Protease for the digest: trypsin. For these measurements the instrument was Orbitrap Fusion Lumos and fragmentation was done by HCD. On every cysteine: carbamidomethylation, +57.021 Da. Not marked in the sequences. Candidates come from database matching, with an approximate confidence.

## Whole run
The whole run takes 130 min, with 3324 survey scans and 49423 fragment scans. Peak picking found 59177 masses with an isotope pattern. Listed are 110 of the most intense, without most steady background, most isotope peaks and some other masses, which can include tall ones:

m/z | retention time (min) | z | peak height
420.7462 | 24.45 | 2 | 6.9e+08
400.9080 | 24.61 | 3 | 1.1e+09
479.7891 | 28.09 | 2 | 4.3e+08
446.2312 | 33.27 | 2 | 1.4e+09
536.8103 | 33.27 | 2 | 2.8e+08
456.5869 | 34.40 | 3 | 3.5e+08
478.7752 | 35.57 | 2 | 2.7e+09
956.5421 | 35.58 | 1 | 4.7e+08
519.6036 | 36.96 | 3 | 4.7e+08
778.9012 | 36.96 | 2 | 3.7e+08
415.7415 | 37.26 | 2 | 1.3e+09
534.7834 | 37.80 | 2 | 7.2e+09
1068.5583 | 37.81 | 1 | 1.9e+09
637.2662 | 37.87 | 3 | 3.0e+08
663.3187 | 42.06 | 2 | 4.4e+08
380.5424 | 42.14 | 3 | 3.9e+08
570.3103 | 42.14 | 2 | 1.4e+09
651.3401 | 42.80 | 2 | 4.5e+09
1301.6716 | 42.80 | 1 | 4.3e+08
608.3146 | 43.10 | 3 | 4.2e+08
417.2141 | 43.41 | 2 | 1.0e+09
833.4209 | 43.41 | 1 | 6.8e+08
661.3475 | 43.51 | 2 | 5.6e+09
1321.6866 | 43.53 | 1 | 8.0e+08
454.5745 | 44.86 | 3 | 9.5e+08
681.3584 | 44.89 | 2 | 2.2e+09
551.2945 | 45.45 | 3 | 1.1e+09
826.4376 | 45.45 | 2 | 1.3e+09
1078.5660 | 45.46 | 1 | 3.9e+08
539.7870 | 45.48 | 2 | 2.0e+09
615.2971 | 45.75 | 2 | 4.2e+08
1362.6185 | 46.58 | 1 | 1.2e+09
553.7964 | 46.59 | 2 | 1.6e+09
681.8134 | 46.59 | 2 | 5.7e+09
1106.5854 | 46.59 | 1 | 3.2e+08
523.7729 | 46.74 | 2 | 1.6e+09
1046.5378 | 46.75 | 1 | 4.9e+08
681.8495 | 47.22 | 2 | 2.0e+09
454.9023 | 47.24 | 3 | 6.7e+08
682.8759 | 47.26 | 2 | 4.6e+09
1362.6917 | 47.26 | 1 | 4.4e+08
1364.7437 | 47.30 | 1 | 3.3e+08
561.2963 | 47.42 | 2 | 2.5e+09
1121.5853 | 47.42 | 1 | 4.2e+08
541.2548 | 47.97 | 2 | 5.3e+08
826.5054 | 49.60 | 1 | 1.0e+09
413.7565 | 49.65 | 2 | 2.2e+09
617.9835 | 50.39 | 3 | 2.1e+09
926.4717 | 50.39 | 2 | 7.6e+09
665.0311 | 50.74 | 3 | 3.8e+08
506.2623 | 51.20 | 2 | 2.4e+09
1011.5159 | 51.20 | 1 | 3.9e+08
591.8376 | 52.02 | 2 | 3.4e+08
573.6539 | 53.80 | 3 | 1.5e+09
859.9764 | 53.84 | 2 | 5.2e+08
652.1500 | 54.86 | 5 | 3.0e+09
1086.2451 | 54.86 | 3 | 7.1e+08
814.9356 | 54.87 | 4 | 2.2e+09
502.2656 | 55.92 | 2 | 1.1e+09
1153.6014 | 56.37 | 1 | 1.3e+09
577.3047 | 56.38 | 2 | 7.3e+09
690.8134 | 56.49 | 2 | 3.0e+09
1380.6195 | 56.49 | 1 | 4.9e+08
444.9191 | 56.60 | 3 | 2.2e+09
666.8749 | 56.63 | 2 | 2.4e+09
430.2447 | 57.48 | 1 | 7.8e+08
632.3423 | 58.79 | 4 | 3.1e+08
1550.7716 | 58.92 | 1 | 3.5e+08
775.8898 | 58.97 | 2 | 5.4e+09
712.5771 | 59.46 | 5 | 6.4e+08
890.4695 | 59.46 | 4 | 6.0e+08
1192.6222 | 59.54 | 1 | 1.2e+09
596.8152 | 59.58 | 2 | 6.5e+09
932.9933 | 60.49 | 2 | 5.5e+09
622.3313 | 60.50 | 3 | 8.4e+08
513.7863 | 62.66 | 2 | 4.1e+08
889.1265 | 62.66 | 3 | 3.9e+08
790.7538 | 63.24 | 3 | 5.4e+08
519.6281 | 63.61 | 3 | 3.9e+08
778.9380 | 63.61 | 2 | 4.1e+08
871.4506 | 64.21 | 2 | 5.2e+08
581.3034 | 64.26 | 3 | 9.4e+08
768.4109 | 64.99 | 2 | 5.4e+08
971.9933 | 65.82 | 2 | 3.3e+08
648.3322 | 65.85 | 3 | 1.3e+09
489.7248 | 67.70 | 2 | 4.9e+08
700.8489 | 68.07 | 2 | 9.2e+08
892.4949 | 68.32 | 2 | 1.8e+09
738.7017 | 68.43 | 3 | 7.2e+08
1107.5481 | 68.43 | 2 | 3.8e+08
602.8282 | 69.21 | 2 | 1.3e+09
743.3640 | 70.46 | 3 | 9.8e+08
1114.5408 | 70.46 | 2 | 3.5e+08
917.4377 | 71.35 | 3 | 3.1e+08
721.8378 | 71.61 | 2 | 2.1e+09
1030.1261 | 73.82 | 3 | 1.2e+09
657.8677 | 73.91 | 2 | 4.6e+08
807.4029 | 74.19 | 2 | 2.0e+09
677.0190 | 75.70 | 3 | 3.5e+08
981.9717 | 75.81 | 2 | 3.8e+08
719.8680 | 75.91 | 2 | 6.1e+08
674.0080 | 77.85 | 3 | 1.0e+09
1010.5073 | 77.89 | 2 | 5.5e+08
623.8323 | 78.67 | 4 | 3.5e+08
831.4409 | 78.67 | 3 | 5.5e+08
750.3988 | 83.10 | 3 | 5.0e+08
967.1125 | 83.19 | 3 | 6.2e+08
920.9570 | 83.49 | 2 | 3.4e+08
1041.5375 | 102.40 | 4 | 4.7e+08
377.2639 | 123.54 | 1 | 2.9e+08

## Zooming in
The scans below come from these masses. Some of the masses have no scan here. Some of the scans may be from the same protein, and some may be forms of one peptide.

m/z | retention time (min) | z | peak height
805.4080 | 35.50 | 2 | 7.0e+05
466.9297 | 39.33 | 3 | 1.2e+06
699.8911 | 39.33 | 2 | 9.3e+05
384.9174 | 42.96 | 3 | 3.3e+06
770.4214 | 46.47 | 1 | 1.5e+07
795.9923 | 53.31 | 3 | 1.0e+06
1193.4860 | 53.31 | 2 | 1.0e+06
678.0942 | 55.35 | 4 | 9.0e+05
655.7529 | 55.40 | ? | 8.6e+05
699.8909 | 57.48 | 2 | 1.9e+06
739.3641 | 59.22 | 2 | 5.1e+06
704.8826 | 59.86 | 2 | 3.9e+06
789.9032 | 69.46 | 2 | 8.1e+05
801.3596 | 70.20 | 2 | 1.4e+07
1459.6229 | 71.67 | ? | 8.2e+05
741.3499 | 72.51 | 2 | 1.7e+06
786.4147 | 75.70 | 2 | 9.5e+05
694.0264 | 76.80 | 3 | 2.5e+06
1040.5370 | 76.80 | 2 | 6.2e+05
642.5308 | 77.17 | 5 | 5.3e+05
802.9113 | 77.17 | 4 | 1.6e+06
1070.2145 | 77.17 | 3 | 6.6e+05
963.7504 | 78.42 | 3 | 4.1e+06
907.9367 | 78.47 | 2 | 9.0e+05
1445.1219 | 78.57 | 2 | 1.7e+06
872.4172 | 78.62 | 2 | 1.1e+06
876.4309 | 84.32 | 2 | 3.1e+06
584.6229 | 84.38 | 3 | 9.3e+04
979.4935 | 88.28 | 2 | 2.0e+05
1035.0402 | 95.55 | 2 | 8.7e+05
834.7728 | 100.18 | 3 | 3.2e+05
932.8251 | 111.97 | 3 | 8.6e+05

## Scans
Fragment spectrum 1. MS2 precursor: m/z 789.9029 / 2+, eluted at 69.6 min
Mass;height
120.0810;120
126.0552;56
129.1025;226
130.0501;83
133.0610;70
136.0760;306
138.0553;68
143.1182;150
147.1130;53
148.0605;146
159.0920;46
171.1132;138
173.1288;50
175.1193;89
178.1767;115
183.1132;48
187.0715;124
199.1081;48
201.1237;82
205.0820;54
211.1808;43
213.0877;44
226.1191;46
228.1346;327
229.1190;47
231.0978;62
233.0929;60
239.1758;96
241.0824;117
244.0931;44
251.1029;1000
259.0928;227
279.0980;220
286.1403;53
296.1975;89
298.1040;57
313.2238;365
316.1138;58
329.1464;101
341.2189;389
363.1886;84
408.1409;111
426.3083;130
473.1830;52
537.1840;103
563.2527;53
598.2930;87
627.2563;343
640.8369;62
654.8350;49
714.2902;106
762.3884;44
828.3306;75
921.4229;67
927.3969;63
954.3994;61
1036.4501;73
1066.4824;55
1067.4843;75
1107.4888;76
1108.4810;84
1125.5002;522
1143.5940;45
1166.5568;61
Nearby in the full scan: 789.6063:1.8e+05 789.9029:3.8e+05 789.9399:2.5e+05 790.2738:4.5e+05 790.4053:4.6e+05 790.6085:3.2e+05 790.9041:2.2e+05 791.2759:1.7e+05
Annotated peaks:
mz,ion
205.0820,y2
473.1830,y4
627.2563,y6
714.2902,y7
828.3306,y8
927.3969,y9
1125.5002,y11
563.2527,y11²⁺
171.1132,b2
228.1346,b3
341.2189,b4
187.0715,y2-H2O
1107.4888,y11-H2O
1108.4810,y11-NH3
143.1182,a2
313.2238,a4
Top hit: GIGLIPTVNSPGHMDA
Confidence in the match: secure, 99%

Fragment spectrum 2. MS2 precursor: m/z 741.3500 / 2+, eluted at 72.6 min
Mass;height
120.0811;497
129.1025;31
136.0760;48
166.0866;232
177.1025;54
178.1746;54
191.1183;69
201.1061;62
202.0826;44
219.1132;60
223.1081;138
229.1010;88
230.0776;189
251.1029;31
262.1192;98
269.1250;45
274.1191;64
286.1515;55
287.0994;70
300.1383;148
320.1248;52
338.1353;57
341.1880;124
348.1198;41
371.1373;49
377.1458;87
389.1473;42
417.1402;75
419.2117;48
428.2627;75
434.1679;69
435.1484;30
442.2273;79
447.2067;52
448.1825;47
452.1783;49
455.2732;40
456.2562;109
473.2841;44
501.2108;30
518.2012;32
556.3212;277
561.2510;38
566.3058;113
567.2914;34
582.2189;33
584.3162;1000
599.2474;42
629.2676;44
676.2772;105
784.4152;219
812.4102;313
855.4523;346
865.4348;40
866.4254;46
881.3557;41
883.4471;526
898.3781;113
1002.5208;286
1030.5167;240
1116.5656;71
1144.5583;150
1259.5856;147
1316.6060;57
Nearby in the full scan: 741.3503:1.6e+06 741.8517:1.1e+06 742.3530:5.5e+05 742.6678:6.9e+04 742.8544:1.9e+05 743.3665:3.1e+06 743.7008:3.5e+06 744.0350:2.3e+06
Annotated peaks:
mz,ion
166.0866,y1
223.1081,y2
338.1353,y3
452.1783,y4
599.2474,y5
898.3781,y8
286.1515,b2
456.2562,b4
584.3162,b5
341.1880,b6²⁺
812.4102,b7
883.4471,b8
442.2273,b8²⁺
1030.5167,b9
1144.5583,b10
1259.5856,b11
1316.6060,b12
320.1248,y3-H2O
434.1679,y4-H2O
435.1484,y4-NH3
582.2189,y5-NH3
881.3557,y8-NH3
269.1250,b2-NH3
566.3058,b5-H2O
567.2914,b5-NH3
865.4348,b8-H2O
866.4254,b8-NH3
428.2627,a4
556.3212,a5
784.4152,a7
855.4523,a8
1002.5208,a9
1116.5656,a10
191.1183,AF-CO internal
201.1061,PM-CO internal
202.0826,ND-CO internal
219.1132,AF internal
229.1010,PM internal
230.0776,ND internal
262.1192,FN internal
287.0994,NDG internal
300.1383,PMA internal
377.1458,FND internal
447.2067,PMAF internal
448.1825,AFND internal
455.2732,RGLQ internal
561.2510,PMAFN internal
676.2772,PMAFND internal
120.0811,imm(F)
Top hit: ERGLQPMAFNDGF
Confidence in the match: secure, 99%

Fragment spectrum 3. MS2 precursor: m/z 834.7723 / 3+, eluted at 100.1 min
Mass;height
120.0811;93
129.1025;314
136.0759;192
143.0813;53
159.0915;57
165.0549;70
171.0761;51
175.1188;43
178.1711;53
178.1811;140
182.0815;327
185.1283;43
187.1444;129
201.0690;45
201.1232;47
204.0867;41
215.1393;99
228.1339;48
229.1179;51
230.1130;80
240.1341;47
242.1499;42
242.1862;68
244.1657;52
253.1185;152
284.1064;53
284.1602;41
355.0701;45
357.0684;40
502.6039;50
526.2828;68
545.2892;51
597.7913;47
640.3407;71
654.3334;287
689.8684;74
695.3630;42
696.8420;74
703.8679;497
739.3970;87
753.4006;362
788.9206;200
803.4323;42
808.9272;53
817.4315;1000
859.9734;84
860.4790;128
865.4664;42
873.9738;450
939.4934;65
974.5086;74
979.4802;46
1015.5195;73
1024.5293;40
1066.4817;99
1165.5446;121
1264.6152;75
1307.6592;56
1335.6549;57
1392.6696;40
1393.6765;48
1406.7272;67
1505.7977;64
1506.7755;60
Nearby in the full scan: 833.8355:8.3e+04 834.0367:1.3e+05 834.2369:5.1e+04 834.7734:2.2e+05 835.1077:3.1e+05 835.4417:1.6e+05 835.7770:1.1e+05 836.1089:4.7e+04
Annotated peaks:
mz,ion
182.0815,y1
253.1185,y2
242.1862,b2
979.4802,b9
597.7913,b12²⁺
1307.6592,b13
654.3334,b13²⁺
1406.7272,b14
703.8679,b14²⁺
1505.7977,b15
753.4006,b15²⁺
788.9206,b16²⁺
817.4315,b17²⁺
873.9738,b18²⁺
939.4934,b19²⁺
865.4664,b18-NH3²⁺
1024.5293,b21-H2O²⁺
143.0813,AA internal
185.1283,LA internal
187.1444,TL-CO internal
215.1393,TL internal
228.1339,VAG internal
242.1499,AGL internal
136.0759,imm(Y)
Top hit: KLPETGTHDSAGLVVAGLMSTLAAY
Confidence in the match: secure, 99%

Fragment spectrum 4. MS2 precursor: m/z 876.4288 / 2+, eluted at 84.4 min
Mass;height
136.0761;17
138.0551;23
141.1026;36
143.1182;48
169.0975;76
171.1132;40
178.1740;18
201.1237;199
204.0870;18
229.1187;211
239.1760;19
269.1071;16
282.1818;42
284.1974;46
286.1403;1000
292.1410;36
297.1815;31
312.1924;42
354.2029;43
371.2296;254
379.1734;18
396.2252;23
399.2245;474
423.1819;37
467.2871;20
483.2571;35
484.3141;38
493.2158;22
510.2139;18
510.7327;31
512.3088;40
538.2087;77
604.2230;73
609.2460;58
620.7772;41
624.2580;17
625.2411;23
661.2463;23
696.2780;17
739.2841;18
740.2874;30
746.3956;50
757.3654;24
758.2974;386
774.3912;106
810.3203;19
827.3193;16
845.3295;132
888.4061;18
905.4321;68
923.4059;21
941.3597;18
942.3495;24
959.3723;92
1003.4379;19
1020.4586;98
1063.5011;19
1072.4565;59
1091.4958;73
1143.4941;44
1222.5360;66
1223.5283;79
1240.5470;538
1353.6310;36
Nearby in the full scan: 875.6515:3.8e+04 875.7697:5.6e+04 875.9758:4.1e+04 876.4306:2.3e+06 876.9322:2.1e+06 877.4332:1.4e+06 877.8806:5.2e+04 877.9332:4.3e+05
Annotated peaks:
mz,ion
604.2230,y5
661.2463,y6
758.2974,y7
845.3295,y8
959.3723,y9
1072.4565,y10
1143.4941,y11
1240.5470,y12
620.7772,y12²⁺
1353.6310,y13
229.1187,b2
286.1403,b3
399.2245,b4
512.3088,b5
740.2874,y7-H2O
827.3193,y8-H2O
941.3597,y9-H2O
942.3495,y9-NH3
1222.5360,y12-H2O
1223.5283,y12-NH3
201.1237,a2
371.2296,a4
484.3141,a5
141.1026,PA-CO internal
143.1182,IG-CO internal
169.0975,PA internal
171.1132,IG internal
269.1071,HM internal
282.1818,IPA internal
284.1974,IGL internal
292.1410,PGH internal
379.1734,SPGH internal
396.2252,PAIN internal
423.1819,PGHM internal
483.2571,PAINS internal
538.2087,PGHMD internal
609.2460,PGHMDA internal
Top hit: DIGLIPAINSPGHMDAM
Confidence in the match: secure, 99%

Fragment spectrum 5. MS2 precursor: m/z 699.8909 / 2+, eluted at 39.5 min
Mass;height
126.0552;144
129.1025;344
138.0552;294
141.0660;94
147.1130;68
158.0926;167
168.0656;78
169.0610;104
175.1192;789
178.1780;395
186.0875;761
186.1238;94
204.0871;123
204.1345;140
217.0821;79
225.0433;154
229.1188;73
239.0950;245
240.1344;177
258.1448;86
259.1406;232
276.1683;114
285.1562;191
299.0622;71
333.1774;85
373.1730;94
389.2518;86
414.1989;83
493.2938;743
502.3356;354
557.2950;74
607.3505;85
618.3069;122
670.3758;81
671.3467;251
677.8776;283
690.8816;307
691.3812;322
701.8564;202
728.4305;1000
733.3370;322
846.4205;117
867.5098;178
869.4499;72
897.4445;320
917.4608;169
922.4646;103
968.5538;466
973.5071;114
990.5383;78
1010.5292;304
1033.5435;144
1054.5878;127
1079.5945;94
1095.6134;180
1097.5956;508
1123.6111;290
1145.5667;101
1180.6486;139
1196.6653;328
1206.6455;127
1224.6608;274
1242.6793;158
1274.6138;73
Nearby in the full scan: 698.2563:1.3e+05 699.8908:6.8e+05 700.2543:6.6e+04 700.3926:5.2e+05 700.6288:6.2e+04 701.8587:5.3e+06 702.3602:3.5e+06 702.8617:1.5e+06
Annotated peaks:
mz,ion
175.1192,y1
276.1683,y2
389.2518,y3
502.3356,y4
728.4305,y6
493.2938,y8²⁺
607.3505,y10²⁺
186.0875,b2
285.1562,b3
414.1989,b4
671.3467,b6
897.4445,b8
1010.5292,b9
1123.6111,b10
1224.6608,b11
259.1406,y2-NH3
867.5098,y7-NH3
968.5538,y8-NH3
1097.5956,y9-NH3
1196.6653,y10-NH3
169.0610,b2-NH3
1206.6455,b11-H2O
158.0926,a2
869.4499,a8
1095.6134,a10
690.8816,prec-H2O²⁺
691.3812,prec-NH3²⁺
229.1188,VE internal
Top hit: ANVETRPELITR
Confidence in the match: secure, 99%

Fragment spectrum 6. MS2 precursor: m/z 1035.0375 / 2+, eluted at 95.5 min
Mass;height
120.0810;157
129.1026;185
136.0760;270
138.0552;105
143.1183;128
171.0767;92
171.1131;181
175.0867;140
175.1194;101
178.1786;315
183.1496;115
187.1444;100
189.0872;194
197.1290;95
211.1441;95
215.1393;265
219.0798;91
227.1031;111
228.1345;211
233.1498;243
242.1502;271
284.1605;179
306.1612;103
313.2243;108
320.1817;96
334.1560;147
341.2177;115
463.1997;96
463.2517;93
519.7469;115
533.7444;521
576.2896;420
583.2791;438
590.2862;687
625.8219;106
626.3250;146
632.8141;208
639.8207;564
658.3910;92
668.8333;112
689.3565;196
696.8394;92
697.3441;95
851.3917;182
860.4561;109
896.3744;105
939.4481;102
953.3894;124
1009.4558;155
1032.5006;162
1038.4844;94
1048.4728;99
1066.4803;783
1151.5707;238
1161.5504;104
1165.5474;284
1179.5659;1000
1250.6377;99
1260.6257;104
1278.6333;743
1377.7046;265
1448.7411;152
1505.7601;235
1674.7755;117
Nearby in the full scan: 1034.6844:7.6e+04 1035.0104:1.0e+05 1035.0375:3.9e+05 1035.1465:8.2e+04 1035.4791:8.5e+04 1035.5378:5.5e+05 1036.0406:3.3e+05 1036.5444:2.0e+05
Annotated peaks:
mz,ion
233.1498,y2
320.1817,y3
211.1441,b2
851.3917,b8
1009.4558,b10
1066.4803,b11
533.7444,b11²⁺
1179.5659,b12
590.2862,b12²⁺
1278.6333,b13
639.8207,b13²⁺
1377.7046,b14
689.3565,b14²⁺
1448.7411,b15
1505.7601,b16
215.1393,y2-H2O
1048.4728,b11-H2O
1161.5504,b12-H2O
1260.6257,b13-H2O
183.1496,a2
1038.4844,a11
1151.5707,a12
1250.6377,a13
143.1183,GL-CO internal
171.0767,ST-H2O internal
171.1131,GL internal
189.0872,ST internal
219.0798,MS internal
227.1031,PE internal
228.1345,VAG internal
242.1502,AGL internal
341.2177,AGLV internal
Top hit: LPETGTHDSAGLVVAGLMSTL
Confidence in the match: secure, 99%

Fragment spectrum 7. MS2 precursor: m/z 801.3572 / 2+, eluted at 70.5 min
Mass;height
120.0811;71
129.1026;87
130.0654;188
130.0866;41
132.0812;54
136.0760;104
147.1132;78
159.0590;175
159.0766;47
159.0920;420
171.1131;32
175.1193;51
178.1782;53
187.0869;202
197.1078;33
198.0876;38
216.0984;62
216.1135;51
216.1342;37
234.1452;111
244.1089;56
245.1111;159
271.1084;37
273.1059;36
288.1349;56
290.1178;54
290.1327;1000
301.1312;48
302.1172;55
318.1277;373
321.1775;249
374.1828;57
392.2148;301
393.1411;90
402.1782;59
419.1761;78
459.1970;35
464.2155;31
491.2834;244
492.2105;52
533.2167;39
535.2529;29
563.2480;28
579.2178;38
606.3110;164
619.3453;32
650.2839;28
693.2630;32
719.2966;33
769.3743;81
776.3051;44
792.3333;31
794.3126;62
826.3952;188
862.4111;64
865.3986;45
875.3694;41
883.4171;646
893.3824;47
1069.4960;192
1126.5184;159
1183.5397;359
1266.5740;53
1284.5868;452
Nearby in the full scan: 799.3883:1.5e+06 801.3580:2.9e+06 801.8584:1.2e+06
Annotated peaks:
mz,ion
147.1132,y1
234.1452,y2
321.1775,y3
392.2148,y4
491.2834,y5
606.3110,y6
769.3743,y7
826.3952,y8
883.4171,y9
1069.4960,y10
535.2529,y10²⁺
1126.5184,y11
1183.5397,y12
1284.5868,y13
318.1277,b2
419.1761,b3
533.2167,b5
719.2966,b6
129.1026,y1-H2O
130.0866,y1-NH3
216.1342,y2-H2O
865.3986,y9-H2O
1266.5740,y13-H2O
290.1327,a2
159.0766,TG internal
171.1131,VA internal
198.0876,TGG-H2O internal
216.0984,TGG internal
216.1135,GW-CO internal
244.1089,GW internal
288.1349,WT internal
301.1312,GGW internal
393.1411,GGYD internal
402.1782,WTGG internal
136.0760,imm(Y)
159.0920,imm(W)
Top hit: MWTGGWGGYDVASSK
Confidence in the match: secure, 99%

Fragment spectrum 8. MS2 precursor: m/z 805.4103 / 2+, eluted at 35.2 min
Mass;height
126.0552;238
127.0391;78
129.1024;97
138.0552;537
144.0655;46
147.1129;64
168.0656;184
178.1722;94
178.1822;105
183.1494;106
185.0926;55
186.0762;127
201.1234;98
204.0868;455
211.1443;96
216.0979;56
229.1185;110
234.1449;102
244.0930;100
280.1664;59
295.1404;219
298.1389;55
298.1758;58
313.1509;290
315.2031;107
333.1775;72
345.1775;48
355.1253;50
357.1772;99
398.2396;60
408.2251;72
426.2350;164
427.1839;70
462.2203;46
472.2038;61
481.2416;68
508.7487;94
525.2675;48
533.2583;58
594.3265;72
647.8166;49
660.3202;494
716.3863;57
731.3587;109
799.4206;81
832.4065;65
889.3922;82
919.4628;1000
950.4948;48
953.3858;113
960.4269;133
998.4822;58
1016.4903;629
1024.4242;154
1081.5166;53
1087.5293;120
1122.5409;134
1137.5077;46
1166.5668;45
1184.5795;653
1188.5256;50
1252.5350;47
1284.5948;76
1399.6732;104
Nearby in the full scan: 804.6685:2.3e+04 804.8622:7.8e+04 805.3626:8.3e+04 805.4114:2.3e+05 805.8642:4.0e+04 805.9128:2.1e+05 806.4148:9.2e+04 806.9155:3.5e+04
Annotated peaks:
mz,ion
147.1129,y1
234.1449,y2
660.3202,y6
731.3587,y7
832.4065,y8
1016.4903,y10
508.7487,y10²⁺
1087.5293,y11
1184.5795,y12
1399.6732,y14
211.1443,b2
298.1758,b3
426.2350,b4
594.3265,b6
950.4948,b10
129.1024,y1-H2O
345.1775,y3-H2O
998.4822,y10-H2O
1166.5668,y12-H2O
647.8166,y13-H2O²⁺
280.1664,b3-H2O
408.2251,b4-H2O
183.1494,a2
398.2396,a4
295.1404,PSQ-H2O internal
298.1389,PAE internal
313.1509,PSQ internal
357.1772,APST internal
427.1839,PAEE internal
481.2416,PSQPA internal
525.2675,PAPSTA internal
Top hit: IPSQPAPSTAPAEESK
Confidence in the match: secure, 99%

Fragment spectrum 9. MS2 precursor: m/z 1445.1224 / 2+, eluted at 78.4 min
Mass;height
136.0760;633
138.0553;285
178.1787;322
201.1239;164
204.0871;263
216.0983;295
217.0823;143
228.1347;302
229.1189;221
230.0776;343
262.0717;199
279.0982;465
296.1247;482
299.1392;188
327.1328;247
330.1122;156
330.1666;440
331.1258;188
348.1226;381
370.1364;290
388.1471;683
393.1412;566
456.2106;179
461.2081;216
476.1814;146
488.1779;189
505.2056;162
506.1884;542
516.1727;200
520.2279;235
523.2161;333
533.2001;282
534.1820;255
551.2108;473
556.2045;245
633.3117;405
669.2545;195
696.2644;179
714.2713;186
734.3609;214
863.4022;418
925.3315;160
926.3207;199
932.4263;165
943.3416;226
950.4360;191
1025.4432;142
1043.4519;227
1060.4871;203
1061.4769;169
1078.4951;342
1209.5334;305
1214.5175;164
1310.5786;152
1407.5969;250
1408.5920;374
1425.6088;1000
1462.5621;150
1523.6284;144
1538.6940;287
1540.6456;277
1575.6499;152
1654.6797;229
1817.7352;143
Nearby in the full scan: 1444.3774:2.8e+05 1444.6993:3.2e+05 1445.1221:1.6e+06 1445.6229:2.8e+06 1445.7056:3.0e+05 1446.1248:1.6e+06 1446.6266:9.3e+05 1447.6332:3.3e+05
Annotated peaks:
mz,ion
296.1247,y2
388.1471,b4
551.2108,b5
714.2713,b6
943.3416,b8
1462.5621,b13
1575.6499,b14
279.0982,y2-NH3
1407.5969,y24-H2O²⁺
370.1364,b4-H2O
533.2001,b5-H2O
534.1820,b5-NH3
696.2644,b6-H2O
925.3315,b8-H2O
926.3207,b8-NH3
523.2161,a5
327.1328,NDP internal
330.1122,MTD-H2O internal
330.1666,TDL internal
331.1258,TND internal
348.1226,MTD internal
393.1412,NDY internal
461.2081,MTDL internal
476.1814,ESQM internal
520.2279,PNGNH internal
556.2045,NDYY internal
633.3117,PNGNHL internal
136.0760,imm(Y)
Top hit: GTNDYYNDPNGNHLTESQMTDLINY
Confidence in the match: probable, 90%

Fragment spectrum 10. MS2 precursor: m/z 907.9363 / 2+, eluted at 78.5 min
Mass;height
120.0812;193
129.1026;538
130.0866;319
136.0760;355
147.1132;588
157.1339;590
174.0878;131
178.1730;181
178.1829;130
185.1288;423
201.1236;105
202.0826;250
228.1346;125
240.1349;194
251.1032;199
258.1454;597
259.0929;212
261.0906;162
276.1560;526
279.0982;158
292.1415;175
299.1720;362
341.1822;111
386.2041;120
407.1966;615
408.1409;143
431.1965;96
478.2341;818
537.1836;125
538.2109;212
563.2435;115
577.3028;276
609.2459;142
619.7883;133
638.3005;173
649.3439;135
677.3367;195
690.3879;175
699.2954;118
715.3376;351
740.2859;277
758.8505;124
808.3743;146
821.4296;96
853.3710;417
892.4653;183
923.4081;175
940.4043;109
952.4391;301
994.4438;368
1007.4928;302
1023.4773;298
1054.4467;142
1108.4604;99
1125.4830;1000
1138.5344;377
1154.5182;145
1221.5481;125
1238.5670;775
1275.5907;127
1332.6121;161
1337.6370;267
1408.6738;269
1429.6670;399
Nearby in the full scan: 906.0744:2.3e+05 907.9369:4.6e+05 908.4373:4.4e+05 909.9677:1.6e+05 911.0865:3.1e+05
Annotated peaks:
mz,ion
147.1132,y1
276.1560,y2
407.1966,y3
478.2341,y4
577.3028,y5
690.3879,y6
821.4296,y7
892.4653,y8
1007.4928,y9
1138.5344,y10
1275.5907,y11
638.3005,y11²⁺
1332.6121,y12
1429.6670,y13
715.3376,y13²⁺
758.8505,y14²⁺
185.1288,b2
299.1720,b3
386.2041,b4
677.3367,b7
808.3743,b8
923.4081,b9
994.4438,b10
1125.4830,b11
563.2435,b11²⁺
1238.5670,b12
619.7883,b12²⁺
1337.6370,b13
1408.6738,b14
129.1026,y1-H2O
130.0866,y1-NH3
258.1454,y2-H2O
1108.4604,b11-NH3
1221.5481,b12-NH3
157.1339,a2
649.3439,a7
174.0878,NS-CO internal
202.0826,NS internal
228.1346,IN internal
261.0906,ME internal
292.1415,PGH internal
431.1965,DAML internal
538.2109,PGHMD internal
609.2459,PGHMDA internal
Top hit: AINSPGHMDAMLVAMEK
Confidence in the match: secure, 99%

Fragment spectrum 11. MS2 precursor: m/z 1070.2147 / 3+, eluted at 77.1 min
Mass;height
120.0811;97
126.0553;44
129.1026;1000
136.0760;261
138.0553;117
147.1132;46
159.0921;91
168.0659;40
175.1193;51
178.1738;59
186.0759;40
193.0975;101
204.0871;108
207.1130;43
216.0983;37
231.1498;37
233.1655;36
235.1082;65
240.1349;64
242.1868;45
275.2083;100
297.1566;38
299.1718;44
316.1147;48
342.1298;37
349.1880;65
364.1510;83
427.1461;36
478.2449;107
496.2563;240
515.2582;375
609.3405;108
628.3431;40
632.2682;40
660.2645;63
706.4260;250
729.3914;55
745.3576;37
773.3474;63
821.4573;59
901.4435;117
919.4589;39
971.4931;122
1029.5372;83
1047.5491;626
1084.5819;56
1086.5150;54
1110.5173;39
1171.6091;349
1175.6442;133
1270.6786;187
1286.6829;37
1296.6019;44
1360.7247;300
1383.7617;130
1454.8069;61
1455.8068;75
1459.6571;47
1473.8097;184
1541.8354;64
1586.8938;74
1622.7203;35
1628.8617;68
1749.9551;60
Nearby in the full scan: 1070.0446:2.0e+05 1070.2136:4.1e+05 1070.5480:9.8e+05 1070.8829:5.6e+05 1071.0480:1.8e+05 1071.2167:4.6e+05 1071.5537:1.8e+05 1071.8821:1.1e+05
Annotated peaks:
mz,ion
147.1132,y1
275.2083,y2
706.4260,y7
821.4573,y8
1047.5491,y10
1175.6442,y11
1360.7247,y13
1473.8097,y14
1586.8938,y15
1749.9551,y16
349.1880,b3
496.2563,b4
609.3405,b5
1110.5173,b10
1296.6019,b11
1459.6571,b12
1622.7203,b13
129.1026,y1-H2O
1029.5372,y10-H2O
1286.6829,y12-NH3
1455.8068,y14-H2O
478.2449,b4-H2O
193.0975,a2
216.0983,NT internal
242.1868,LK internal
299.1718,LGQ internal
342.1298,PED internal
120.0811,imm(F)
136.0760,imm(Y)
159.0921,imm(W)
Top hit: GYKFLNTNGDWYYILGQKPEDGGGFLKK
Confidence in the match: secure, 99%

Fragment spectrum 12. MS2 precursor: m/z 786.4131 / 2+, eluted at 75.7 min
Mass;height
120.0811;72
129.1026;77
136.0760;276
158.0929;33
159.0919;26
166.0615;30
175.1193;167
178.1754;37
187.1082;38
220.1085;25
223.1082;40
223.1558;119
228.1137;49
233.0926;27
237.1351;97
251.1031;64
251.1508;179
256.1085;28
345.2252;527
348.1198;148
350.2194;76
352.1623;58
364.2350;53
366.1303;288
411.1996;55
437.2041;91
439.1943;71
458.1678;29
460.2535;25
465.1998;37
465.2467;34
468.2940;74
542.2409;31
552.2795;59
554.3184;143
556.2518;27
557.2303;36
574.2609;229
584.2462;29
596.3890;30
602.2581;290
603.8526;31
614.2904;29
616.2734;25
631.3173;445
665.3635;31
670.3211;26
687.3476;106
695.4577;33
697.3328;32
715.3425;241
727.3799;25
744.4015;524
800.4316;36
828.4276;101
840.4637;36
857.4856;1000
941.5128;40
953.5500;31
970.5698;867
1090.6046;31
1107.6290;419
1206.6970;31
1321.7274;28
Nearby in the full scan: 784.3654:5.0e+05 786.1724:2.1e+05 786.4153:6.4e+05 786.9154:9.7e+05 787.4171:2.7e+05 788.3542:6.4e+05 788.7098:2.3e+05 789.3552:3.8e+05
Annotated peaks:
mz,ion
175.1193,y1
345.2252,y3
460.2535,y4
631.3173,y6
744.4015,y7
857.4856,y8
970.5698,y9
1107.6290,y10
554.3184,y10²⁺
1206.6970,y11
603.8526,y11²⁺
1321.7274,y12
251.1031,b2
366.1303,b3
465.1998,b4
602.2581,b5
715.3425,b6
828.4276,b7
941.5128,b8
158.0929,y1-NH3
614.2904,y6-NH3
727.3799,y7-NH3
840.4637,y8-NH3
953.5500,y9-NH3
1090.6046,y10-NH3
233.0926,b2-H2O
348.1198,b3-H2O
584.2462,b5-H2O
697.3328,b6-H2O
223.1082,a2
437.2041,a4
574.2609,a5
687.3476,a6
800.4316,a7
223.1558,HL-CO internal
237.1351,VH internal
251.1508,HL internal
350.2194,VHL internal
352.1623,DVH internal
364.2350,HLL internal
439.1943,SDVH internal
465.2467,DVHL internal
136.0760,imm(Y)
Top hit: YSDVHLLLGNDGLR
Confidence in the match: secure, 99%

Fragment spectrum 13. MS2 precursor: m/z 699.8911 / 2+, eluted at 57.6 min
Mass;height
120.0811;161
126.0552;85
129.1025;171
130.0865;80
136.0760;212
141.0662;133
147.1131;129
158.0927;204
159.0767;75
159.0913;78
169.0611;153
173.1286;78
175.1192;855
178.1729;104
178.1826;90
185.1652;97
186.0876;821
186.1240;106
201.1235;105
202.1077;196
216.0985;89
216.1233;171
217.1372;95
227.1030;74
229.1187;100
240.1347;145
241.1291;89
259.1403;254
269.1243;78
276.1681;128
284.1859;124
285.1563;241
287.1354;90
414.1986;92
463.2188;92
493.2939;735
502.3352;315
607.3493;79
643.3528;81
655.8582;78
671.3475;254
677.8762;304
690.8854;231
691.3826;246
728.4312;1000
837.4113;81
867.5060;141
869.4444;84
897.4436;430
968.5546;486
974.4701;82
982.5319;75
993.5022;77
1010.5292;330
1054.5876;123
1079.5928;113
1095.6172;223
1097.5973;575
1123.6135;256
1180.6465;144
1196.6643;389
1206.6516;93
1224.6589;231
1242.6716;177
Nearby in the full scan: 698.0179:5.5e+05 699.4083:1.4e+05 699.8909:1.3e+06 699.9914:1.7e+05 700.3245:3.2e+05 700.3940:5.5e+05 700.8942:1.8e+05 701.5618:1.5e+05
Same precursor as scan 5, but 18 min later. Recurring here: that scan's b10, b11, y1, y2, y4, y6, y8²⁺ and y10²⁺.
Annotated peaks:
mz,ion
175.1192,y1
276.1681,y2
502.3352,y4
728.4312,y6
493.2939,y8²⁺
607.3493,y10²⁺
186.0876,b2
285.1563,b3
414.1986,b4
671.3475,b6
897.4436,b8
1010.5292,b9
1123.6135,b10
1224.6589,b11
259.1403,y2-NH3
867.5060,y7-NH3
968.5546,y8-NH3
1097.5973,y9-NH3
1196.6643,y10-NH3
655.8582,y11-NH3²⁺
169.0611,b2-NH3
993.5022,b9-NH3
1206.6516,b11-H2O
158.0927,a2
643.3528,a6
869.4444,a8
982.5319,a9
1095.6172,a10
690.8854,prec-H2O²⁺
691.3826,prec-NH3²⁺
201.1235,VE-CO internal
227.1030,PE internal
229.1187,VE internal
Top hit: ANVETRPELITR
Confidence in the match: secure, 99%

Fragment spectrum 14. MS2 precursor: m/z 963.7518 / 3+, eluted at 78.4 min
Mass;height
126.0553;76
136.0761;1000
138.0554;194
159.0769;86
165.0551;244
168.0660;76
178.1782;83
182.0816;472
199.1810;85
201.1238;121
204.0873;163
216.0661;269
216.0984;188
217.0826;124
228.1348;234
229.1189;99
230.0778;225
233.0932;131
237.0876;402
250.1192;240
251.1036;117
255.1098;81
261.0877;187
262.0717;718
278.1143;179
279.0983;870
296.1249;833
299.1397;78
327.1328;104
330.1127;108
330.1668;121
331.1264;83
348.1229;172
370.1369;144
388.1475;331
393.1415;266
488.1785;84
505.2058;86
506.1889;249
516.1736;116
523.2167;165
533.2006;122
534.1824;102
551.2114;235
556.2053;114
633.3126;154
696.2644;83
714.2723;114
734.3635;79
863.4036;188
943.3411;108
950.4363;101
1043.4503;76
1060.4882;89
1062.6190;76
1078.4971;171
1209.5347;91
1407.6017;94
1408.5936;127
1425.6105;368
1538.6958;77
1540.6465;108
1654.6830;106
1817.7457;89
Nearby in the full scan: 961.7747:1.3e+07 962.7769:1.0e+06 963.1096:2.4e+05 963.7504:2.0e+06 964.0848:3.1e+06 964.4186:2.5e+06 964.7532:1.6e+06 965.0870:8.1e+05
Same neutral mass as scan 9, at another charge and at about the same time. Shared peaks include that scan's b4, b5, b6, b8 and y2.
Annotated peaks:
mz,ion
182.0816,y1
296.1249,y2
159.0769,b2
388.1475,b4
551.2114,b5
714.2723,b6
943.3411,b8
278.1143,y2-H2O
279.0983,y2-NH3
1407.6017,y24-H2O²⁺
255.1098,b3-H2O
370.1369,b4-H2O
533.2006,b5-H2O
534.1824,b5-NH3
696.2644,b6-H2O
523.2167,a5
327.1328,NDP internal
330.1127,MTD-H2O internal
330.1668,TDL internal
331.1264,TND internal
348.1229,MTD internal
393.1415,NDY internal
556.2053,NDYY internal
633.3126,PNGNHL internal
136.0761,imm(Y)
Top hit: GTNDYYNDPNGNHLTESQMTDLINY
Confidence in the match: probable, 90%

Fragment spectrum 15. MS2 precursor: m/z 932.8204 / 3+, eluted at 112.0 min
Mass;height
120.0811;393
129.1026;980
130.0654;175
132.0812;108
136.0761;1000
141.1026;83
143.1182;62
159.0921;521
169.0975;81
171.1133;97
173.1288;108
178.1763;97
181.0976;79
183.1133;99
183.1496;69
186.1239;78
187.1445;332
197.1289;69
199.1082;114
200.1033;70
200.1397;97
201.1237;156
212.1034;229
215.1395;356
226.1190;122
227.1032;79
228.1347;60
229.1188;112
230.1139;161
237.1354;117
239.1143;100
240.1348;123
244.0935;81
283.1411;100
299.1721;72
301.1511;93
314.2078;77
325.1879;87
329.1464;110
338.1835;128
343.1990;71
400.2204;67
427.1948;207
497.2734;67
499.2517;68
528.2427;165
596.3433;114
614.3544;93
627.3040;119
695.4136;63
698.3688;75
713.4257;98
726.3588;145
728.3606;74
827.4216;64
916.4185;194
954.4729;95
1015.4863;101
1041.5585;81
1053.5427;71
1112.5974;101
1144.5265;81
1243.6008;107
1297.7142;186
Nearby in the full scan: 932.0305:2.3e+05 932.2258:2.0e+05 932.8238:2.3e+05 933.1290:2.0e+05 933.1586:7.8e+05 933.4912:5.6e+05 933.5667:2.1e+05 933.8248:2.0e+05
Annotated peaks:
mz,ion
427.1948,y4
528.2427,y5
916.4185,y9
1015.4863,y10
1144.5265,y11
1243.6008,y12
215.1395,b2
314.2078,b3
614.3544,b6
713.4257,b7
1041.5585,b10
1112.5974,b11
197.1289,b2-H2O
497.2734,b5-H2O
596.3433,b6-H2O
695.4136,b7-H2O
187.1445,a2
283.1411,VNS-H2O internal
299.1721,VAQ internal
301.1511,VNS internal
325.1879,TQI-H2O internal
329.1464,AQE internal
338.1835,VTH internal
343.1990,TQI internal
400.2204,VNSV internal
Top hit: TLVNSVVAQEAVTQIVEVGTMVTHVGD
Confidence in the match: secure, 98%

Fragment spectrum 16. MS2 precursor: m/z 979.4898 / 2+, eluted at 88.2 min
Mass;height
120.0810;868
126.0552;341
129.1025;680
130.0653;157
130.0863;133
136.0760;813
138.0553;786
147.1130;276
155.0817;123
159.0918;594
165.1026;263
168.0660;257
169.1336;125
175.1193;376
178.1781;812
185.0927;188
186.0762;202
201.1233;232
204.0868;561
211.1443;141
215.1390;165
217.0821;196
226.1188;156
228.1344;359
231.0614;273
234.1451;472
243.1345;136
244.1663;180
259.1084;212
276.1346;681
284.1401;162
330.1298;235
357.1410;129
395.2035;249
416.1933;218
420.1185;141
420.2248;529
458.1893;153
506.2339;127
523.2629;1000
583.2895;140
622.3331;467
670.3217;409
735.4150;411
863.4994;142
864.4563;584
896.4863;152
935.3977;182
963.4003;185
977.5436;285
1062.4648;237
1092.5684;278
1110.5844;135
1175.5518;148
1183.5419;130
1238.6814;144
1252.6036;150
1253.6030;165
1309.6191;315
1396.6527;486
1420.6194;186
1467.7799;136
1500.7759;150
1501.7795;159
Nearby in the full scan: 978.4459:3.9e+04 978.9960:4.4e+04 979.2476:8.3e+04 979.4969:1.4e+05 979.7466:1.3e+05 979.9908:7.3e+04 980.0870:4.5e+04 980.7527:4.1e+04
Annotated peaks:
mz,ion
147.1130,y1
234.1451,y2
420.2248,y3
583.2895,y4
670.3217,y5
896.4863,y7
1110.5844,y9
1238.6814,y10
1500.7759,y12
864.4563,y14²⁺
231.0614,b2
330.1298,b3
458.1893,b4
963.4003,b8
1175.5518,b10
129.1025,y1-H2O
130.0863,y1-NH3
977.5436,y8-H2O
1092.5684,y9-H2O
120.0810,imm(F)
136.0760,imm(Y)
159.0918,imm(W)
1501.7795,y12+i
Top hit: DDVQFDKDVLISYWSK
Confidence in the match: secure, 99%
Probable second peptide in the scan: FQLSEGPSKPSPLVVQFTSEGSTLSGCDIELVGAGYR, 4+, precursor 978.99. Ions: y1 175.1193, b2 276.1346, y3 395.2035, y5 523.2629, y6 622.3331, y7 735.4150, y11 1252.6036, y12 1309.6191, y13 1396.6527, b14 1467.7799

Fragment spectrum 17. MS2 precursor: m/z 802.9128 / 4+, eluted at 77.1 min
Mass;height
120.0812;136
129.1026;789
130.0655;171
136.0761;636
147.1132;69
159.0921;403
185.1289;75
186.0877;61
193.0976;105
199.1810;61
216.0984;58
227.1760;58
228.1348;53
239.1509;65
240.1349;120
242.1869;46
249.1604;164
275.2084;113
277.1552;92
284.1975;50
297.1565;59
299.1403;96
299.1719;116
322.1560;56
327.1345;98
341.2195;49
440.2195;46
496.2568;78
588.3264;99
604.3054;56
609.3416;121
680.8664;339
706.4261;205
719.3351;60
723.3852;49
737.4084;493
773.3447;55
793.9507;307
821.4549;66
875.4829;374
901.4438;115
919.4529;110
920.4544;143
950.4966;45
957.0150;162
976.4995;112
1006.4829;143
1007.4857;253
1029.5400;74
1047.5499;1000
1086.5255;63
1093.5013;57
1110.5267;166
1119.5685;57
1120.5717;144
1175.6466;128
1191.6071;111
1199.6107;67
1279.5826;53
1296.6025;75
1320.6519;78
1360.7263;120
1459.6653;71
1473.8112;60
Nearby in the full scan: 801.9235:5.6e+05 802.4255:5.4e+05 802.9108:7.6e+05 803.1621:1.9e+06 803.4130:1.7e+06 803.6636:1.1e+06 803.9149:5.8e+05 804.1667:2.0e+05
Same neutral mass as scan 11, at another charge and at about the same time. The peaks in common include that scan's y1, y2, y7, y8, y10, y11, y13 and y14.
Annotated peaks:
mz,ion
147.1132,y1
275.2084,y2
706.4261,y7
821.4549,y8
950.4966,y9
1047.5499,y10
1175.6466,y11
588.3264,y11²⁺
1360.7263,y13
680.8664,y13²⁺
1473.8112,y14
737.4084,y14²⁺
793.9507,y15²⁺
875.4829,y16²⁺
957.0150,y17²⁺
496.2568,b4
609.3416,b5
723.3852,b6
1110.5267,b10
1296.6025,b11
1459.6653,b12
129.1026,y1-H2O
1029.5400,y10-H2O
1093.5013,b10-NH3
1279.5826,b11-NH3
193.0976,a2
186.0877,GQ internal
199.1810,IL-CO internal
216.0984,NT internal
227.1760,IL internal
228.1348,LN internal
242.1869,LK internal
249.1604,YI-CO internal
277.1552,YI internal
299.1403,YY-CO internal
299.1719,LGQ internal
327.1345,YY internal
440.2195,YYI internal
120.0812,imm(F)
136.0761,imm(Y)
159.0921,imm(W)
Top hit: GYKFLNTNGDWYYILGQKPEDGGGFLKK
Confidence in the match: secure, 99%
Probable second peptide in the scan: LAVEALSSLDGDLSGR, 2+, precursor 801.92. Ions: b2 185.1289, b3 284.1975, y6 604.3054, y7 719.3351, y9 919.4529, y10 1006.4829, y11 1119.5685

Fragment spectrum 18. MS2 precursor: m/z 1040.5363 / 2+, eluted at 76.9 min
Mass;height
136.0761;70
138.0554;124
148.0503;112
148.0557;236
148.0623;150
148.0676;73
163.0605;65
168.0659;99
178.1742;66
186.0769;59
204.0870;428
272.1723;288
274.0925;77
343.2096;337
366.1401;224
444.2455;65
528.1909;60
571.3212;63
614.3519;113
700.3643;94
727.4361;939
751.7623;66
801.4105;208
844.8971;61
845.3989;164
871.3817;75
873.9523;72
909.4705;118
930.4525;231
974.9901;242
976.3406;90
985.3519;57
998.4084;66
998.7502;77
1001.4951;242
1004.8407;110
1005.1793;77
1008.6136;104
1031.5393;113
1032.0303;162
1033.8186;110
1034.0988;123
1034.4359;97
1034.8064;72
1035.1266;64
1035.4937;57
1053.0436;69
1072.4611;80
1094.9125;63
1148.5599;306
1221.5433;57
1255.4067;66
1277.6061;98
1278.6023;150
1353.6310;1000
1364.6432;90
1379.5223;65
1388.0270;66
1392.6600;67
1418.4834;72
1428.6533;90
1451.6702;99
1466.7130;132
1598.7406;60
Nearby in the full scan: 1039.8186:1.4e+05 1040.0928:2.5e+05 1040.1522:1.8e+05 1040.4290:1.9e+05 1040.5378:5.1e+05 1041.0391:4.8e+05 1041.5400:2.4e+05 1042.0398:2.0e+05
Annotated peaks:
mz,ion
871.3817,y8
1072.4611,y10
1353.6310,y13
1466.7130,y14
444.2455,b4
614.3519,b6
727.4361,b7
1008.6136,b10
873.9523,b17²⁺
909.4705,b18²⁺
974.9901,b19²⁺
1031.5393,prec-H2O²⁺
1032.0303,prec-NH3²⁺
Top hit: SKDIGLIPAINSPGHMDAML
Confidence in the match: probable, 90%

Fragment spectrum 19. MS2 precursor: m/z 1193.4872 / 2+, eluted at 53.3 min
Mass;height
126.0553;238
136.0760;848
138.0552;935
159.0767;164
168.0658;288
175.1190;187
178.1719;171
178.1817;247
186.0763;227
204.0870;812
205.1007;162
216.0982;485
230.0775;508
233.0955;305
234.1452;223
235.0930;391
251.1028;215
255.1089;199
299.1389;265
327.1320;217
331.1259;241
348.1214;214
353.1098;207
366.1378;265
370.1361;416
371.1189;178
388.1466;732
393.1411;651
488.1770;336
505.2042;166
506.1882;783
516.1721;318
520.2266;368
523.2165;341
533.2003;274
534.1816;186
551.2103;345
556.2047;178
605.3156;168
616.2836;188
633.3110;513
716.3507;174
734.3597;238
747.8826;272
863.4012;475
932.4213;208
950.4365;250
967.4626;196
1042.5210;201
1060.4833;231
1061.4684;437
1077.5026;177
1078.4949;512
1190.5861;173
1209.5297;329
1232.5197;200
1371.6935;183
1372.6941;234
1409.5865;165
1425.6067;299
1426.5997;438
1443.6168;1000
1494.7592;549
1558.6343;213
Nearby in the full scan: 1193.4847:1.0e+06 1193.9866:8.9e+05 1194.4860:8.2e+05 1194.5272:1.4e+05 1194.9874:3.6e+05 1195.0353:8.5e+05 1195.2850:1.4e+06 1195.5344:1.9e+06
Relative to scan 14, the neutral mass is about 503.27 Da lighter. Shared peaks include scan 14's b2, b4 and b5.
Annotated peaks:
mz,ion
235.0930,y2
366.1378,y3
1232.5197,y11
1443.6168,y13
1558.6343,y14
159.0767,b2
388.1466,b4
551.2103,b5
348.1214,y3-H2O
1425.6067,y13-H2O
1426.5997,y13-NH3
255.1089,b3-H2O
370.1361,b4-H2O
371.1189,b4-NH3
533.2003,b5-H2O
534.1816,b5-NH3
523.2165,a5
327.1320,NDP internal
331.1259,TND internal
393.1411,NDY internal
520.2266,PNGNH internal
556.2047,NDYY internal
633.3110,PNGNHL internal
136.0760,imm(Y)
Top hit: GTNDYYNDPNGNHLTESQMTD
Confidence in the match: probable, 90%

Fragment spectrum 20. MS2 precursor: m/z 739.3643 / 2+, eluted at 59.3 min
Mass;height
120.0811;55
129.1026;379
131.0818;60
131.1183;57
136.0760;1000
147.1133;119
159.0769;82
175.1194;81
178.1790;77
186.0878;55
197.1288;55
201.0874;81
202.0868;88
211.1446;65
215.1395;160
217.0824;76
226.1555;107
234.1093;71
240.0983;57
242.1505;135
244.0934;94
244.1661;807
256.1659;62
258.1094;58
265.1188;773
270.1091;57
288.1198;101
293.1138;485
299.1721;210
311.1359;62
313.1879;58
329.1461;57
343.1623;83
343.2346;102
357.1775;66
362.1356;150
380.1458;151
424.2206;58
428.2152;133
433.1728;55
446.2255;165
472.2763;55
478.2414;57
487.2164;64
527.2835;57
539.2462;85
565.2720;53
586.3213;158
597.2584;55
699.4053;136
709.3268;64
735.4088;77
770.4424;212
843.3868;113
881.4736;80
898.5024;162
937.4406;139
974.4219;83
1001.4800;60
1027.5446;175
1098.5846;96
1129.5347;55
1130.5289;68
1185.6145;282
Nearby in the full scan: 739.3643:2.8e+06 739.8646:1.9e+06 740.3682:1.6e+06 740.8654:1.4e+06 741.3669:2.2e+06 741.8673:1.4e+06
Annotated peaks:
mz,ion
147.1133,y1
244.1661,y2
343.2346,y3
472.2763,y4
586.3213,y5
699.4053,y6
770.4424,y7
898.5024,y8
1027.5446,y9
1098.5846,y10
1185.6145,y11
293.1138,b2
380.1458,b3
129.1026,y1-H2O
226.1555,y2-H2O
881.4736,y8-NH3
362.1356,b3-H2O
433.1728,b4-H2O
265.1188,a2
131.0818,SA-CO internal
159.0769,SA internal
197.1288,VP internal
201.0874,AE internal
217.0824,ES internal
240.0983,EQ-H2O internal
244.0934,NE internal
258.1094,EQ internal
270.1091,ESA-H2O internal
288.1198,ESA internal
299.1721,ALN internal
311.1359,AEQ-H2O internal
313.1879,QAL internal
329.1461,AEQ internal
343.1623,NEV internal
357.1775,LNE internal
428.2152,ALNE internal
136.0760,imm(Y)
Top hit: YESAEQALNEVPK
Confidence in the match: secure, 99%

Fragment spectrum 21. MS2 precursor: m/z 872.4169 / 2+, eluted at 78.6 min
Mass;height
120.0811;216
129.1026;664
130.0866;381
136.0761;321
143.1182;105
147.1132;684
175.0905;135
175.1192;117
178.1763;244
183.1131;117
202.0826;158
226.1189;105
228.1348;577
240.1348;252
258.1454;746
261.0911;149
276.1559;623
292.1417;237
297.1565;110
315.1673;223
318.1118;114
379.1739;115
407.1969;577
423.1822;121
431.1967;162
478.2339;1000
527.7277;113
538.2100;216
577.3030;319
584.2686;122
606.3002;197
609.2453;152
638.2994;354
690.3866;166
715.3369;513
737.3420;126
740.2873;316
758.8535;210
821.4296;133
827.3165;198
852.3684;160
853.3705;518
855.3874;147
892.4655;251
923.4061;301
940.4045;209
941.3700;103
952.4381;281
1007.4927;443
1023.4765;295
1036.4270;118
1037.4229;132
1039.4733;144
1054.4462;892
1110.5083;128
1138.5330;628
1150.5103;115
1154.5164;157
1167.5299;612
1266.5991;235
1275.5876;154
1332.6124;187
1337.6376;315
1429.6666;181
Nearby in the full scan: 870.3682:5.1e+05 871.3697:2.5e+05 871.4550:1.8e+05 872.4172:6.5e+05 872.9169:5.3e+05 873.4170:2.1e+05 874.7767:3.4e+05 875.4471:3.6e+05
Relative to scan 10, this peptide measures about 71.04 Da lighter. Shared peaks include that scan's y9, y10, y11, y11²⁺, y12, y13, y13²⁺ and y14²⁺. Moved by the same mass: that scan's b3 to 228.1348 (b2 here), b4 to 315.1673 (b3 here), b7 to 606.3002 (b6 here), b8 to 737.3420 (b7 here), b9 to 852.3684 (b8 here).
Annotated peaks:
mz,ion
147.1132,y1
276.1559,y2
407.1969,y3
478.2339,y4
577.3030,y5
690.3866,y6
821.4296,y7
892.4655,y8
1007.4927,y9
1138.5330,y10
1275.5876,y11
638.2994,y11²⁺
1332.6124,y12
1429.6666,y13
715.3369,y13²⁺
758.8535,y14²⁺
228.1348,b2
315.1673,b3
606.3002,b6
737.3420,b7
852.3684,b8
923.4061,b9
1054.4462,b10
527.7277,b10²⁺
1167.5299,b11
584.2686,b11²⁺
1266.5991,b12
1337.6376,b13
129.1026,y1-H2O
130.0866,y1-NH3
258.1454,y2-H2O
297.1565,b3-H2O
1036.4270,b10-H2O
1037.4229,b10-NH3
1150.5103,b11-NH3
202.0826,NS internal
261.0911,ME internal
292.1417,PGH internal
318.1118,MDA internal
379.1739,SPGH internal
423.1822,PGHM internal
431.1967,DAML internal
538.2100,PGHMD internal
609.2453,PGHMDA internal
Top hit: INSPGHMDAMLVAMEK
Confidence in the match: secure, 99%

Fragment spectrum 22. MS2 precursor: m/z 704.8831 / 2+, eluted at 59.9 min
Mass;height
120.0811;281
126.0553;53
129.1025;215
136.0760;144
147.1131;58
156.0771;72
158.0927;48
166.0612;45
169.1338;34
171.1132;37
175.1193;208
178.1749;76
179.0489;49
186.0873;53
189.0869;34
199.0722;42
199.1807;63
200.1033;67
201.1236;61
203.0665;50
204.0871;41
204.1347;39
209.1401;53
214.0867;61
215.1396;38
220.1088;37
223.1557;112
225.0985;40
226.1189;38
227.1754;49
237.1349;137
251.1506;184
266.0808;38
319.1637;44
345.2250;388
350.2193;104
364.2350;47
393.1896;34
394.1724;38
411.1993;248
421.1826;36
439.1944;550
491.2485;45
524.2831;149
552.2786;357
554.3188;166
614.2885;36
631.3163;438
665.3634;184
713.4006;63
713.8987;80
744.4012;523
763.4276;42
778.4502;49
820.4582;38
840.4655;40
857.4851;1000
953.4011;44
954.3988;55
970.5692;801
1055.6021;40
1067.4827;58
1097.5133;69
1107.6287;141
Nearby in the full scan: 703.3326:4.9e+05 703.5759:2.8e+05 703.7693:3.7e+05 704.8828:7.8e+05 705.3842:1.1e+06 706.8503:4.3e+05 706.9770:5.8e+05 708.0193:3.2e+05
Compared with scan 12, this peptide measures about 163.06 Da lighter. The peaks in common include scan 12's y1, y3, y6, y7, y8, y9, y10 and y10²⁺. Shifted by that mass: that scan's b3 to 203.0665 (b2 here), b5 to 439.1944 (b4 here), b6 to 552.2786 (b5 here), b7 to 665.3634 (b6 here), b8 to 778.4502 (b7 here).
Annotated peaks:
mz,ion
175.1193,y1
345.2250,y3
631.3163,y6
744.4012,y7
857.4851,y8
970.5692,y9
1107.6287,y10
554.3188,y10²⁺
203.0665,b2
439.1944,b4
552.2786,b5
665.3634,b6
778.4502,b7
158.0927,y1-NH3
614.2885,y6-NH3
840.4655,y8-NH3
421.1826,b4-H2O
411.1993,a4
524.2831,a5
171.1132,LG internal
199.1807,LL-CO internal
209.1401,VH-CO internal
223.1557,HL-CO internal
227.1754,LL internal
237.1349,VH internal
251.1506,HL internal
350.2193,VHL internal
364.2350,HLL internal
Top hit: SDVHLLLGNDGLR
Confidence in the match: secure, 99%

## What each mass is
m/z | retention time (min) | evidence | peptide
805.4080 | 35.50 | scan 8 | IPSQPAPSTAPAEESK
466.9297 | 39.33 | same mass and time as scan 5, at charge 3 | ANVETRPELITR
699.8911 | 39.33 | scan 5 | ANVETRPELITR
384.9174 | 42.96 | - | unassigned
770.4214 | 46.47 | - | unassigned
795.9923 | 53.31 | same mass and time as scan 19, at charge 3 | GTNDYYNDPNGNHLTESQMTD
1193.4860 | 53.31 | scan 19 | GTNDYYNDPNGNHLTESQMTD
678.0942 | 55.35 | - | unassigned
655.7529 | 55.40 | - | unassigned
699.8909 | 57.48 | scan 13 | ANVETRPELITR
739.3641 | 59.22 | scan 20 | YESAEQALNEVPK
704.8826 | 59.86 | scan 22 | SDVHLLLGNDGLR
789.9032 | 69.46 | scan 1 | GIGLIPTVNSPGHMDA
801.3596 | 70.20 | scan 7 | MWTGGWGGYDVASSK
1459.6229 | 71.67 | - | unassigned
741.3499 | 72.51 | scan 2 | ERGLQPMAFNDGF
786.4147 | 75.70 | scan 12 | YSDVHLLLGNDGLR
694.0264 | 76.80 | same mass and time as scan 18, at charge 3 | SKDIGLIPAINSPGHMDAML
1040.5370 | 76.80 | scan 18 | SKDIGLIPAINSPGHMDAML
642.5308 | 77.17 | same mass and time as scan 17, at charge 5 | GYKFLNTNGDWYYILGQKPEDGGGFLKK
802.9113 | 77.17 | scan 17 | GYKFLNTNGDWYYILGQKPEDGGGFLKK
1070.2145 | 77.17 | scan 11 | GYKFLNTNGDWYYILGQKPEDGGGFLKK
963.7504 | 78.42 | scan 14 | GTNDYYNDPNGNHLTESQMTDLINY
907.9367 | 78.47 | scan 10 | AINSPGHMDAMLVAMEK
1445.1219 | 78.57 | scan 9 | GTNDYYNDPNGNHLTESQMTDLINY
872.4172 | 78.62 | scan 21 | INSPGHMDAMLVAMEK
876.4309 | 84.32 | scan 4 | DIGLIPAINSPGHMDAM
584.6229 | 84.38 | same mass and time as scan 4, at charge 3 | DIGLIPAINSPGHMDAM
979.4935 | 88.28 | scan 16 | DDVQFDKDVLISYWSK
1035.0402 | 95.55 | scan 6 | LPETGTHDSAGLVVAGLMSTL
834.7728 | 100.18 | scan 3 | KLPETGTHDSAGLVVAGLMSTLAAY
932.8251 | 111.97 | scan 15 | TLVNSVVAQEAVTQIVEVGTMVTHVGD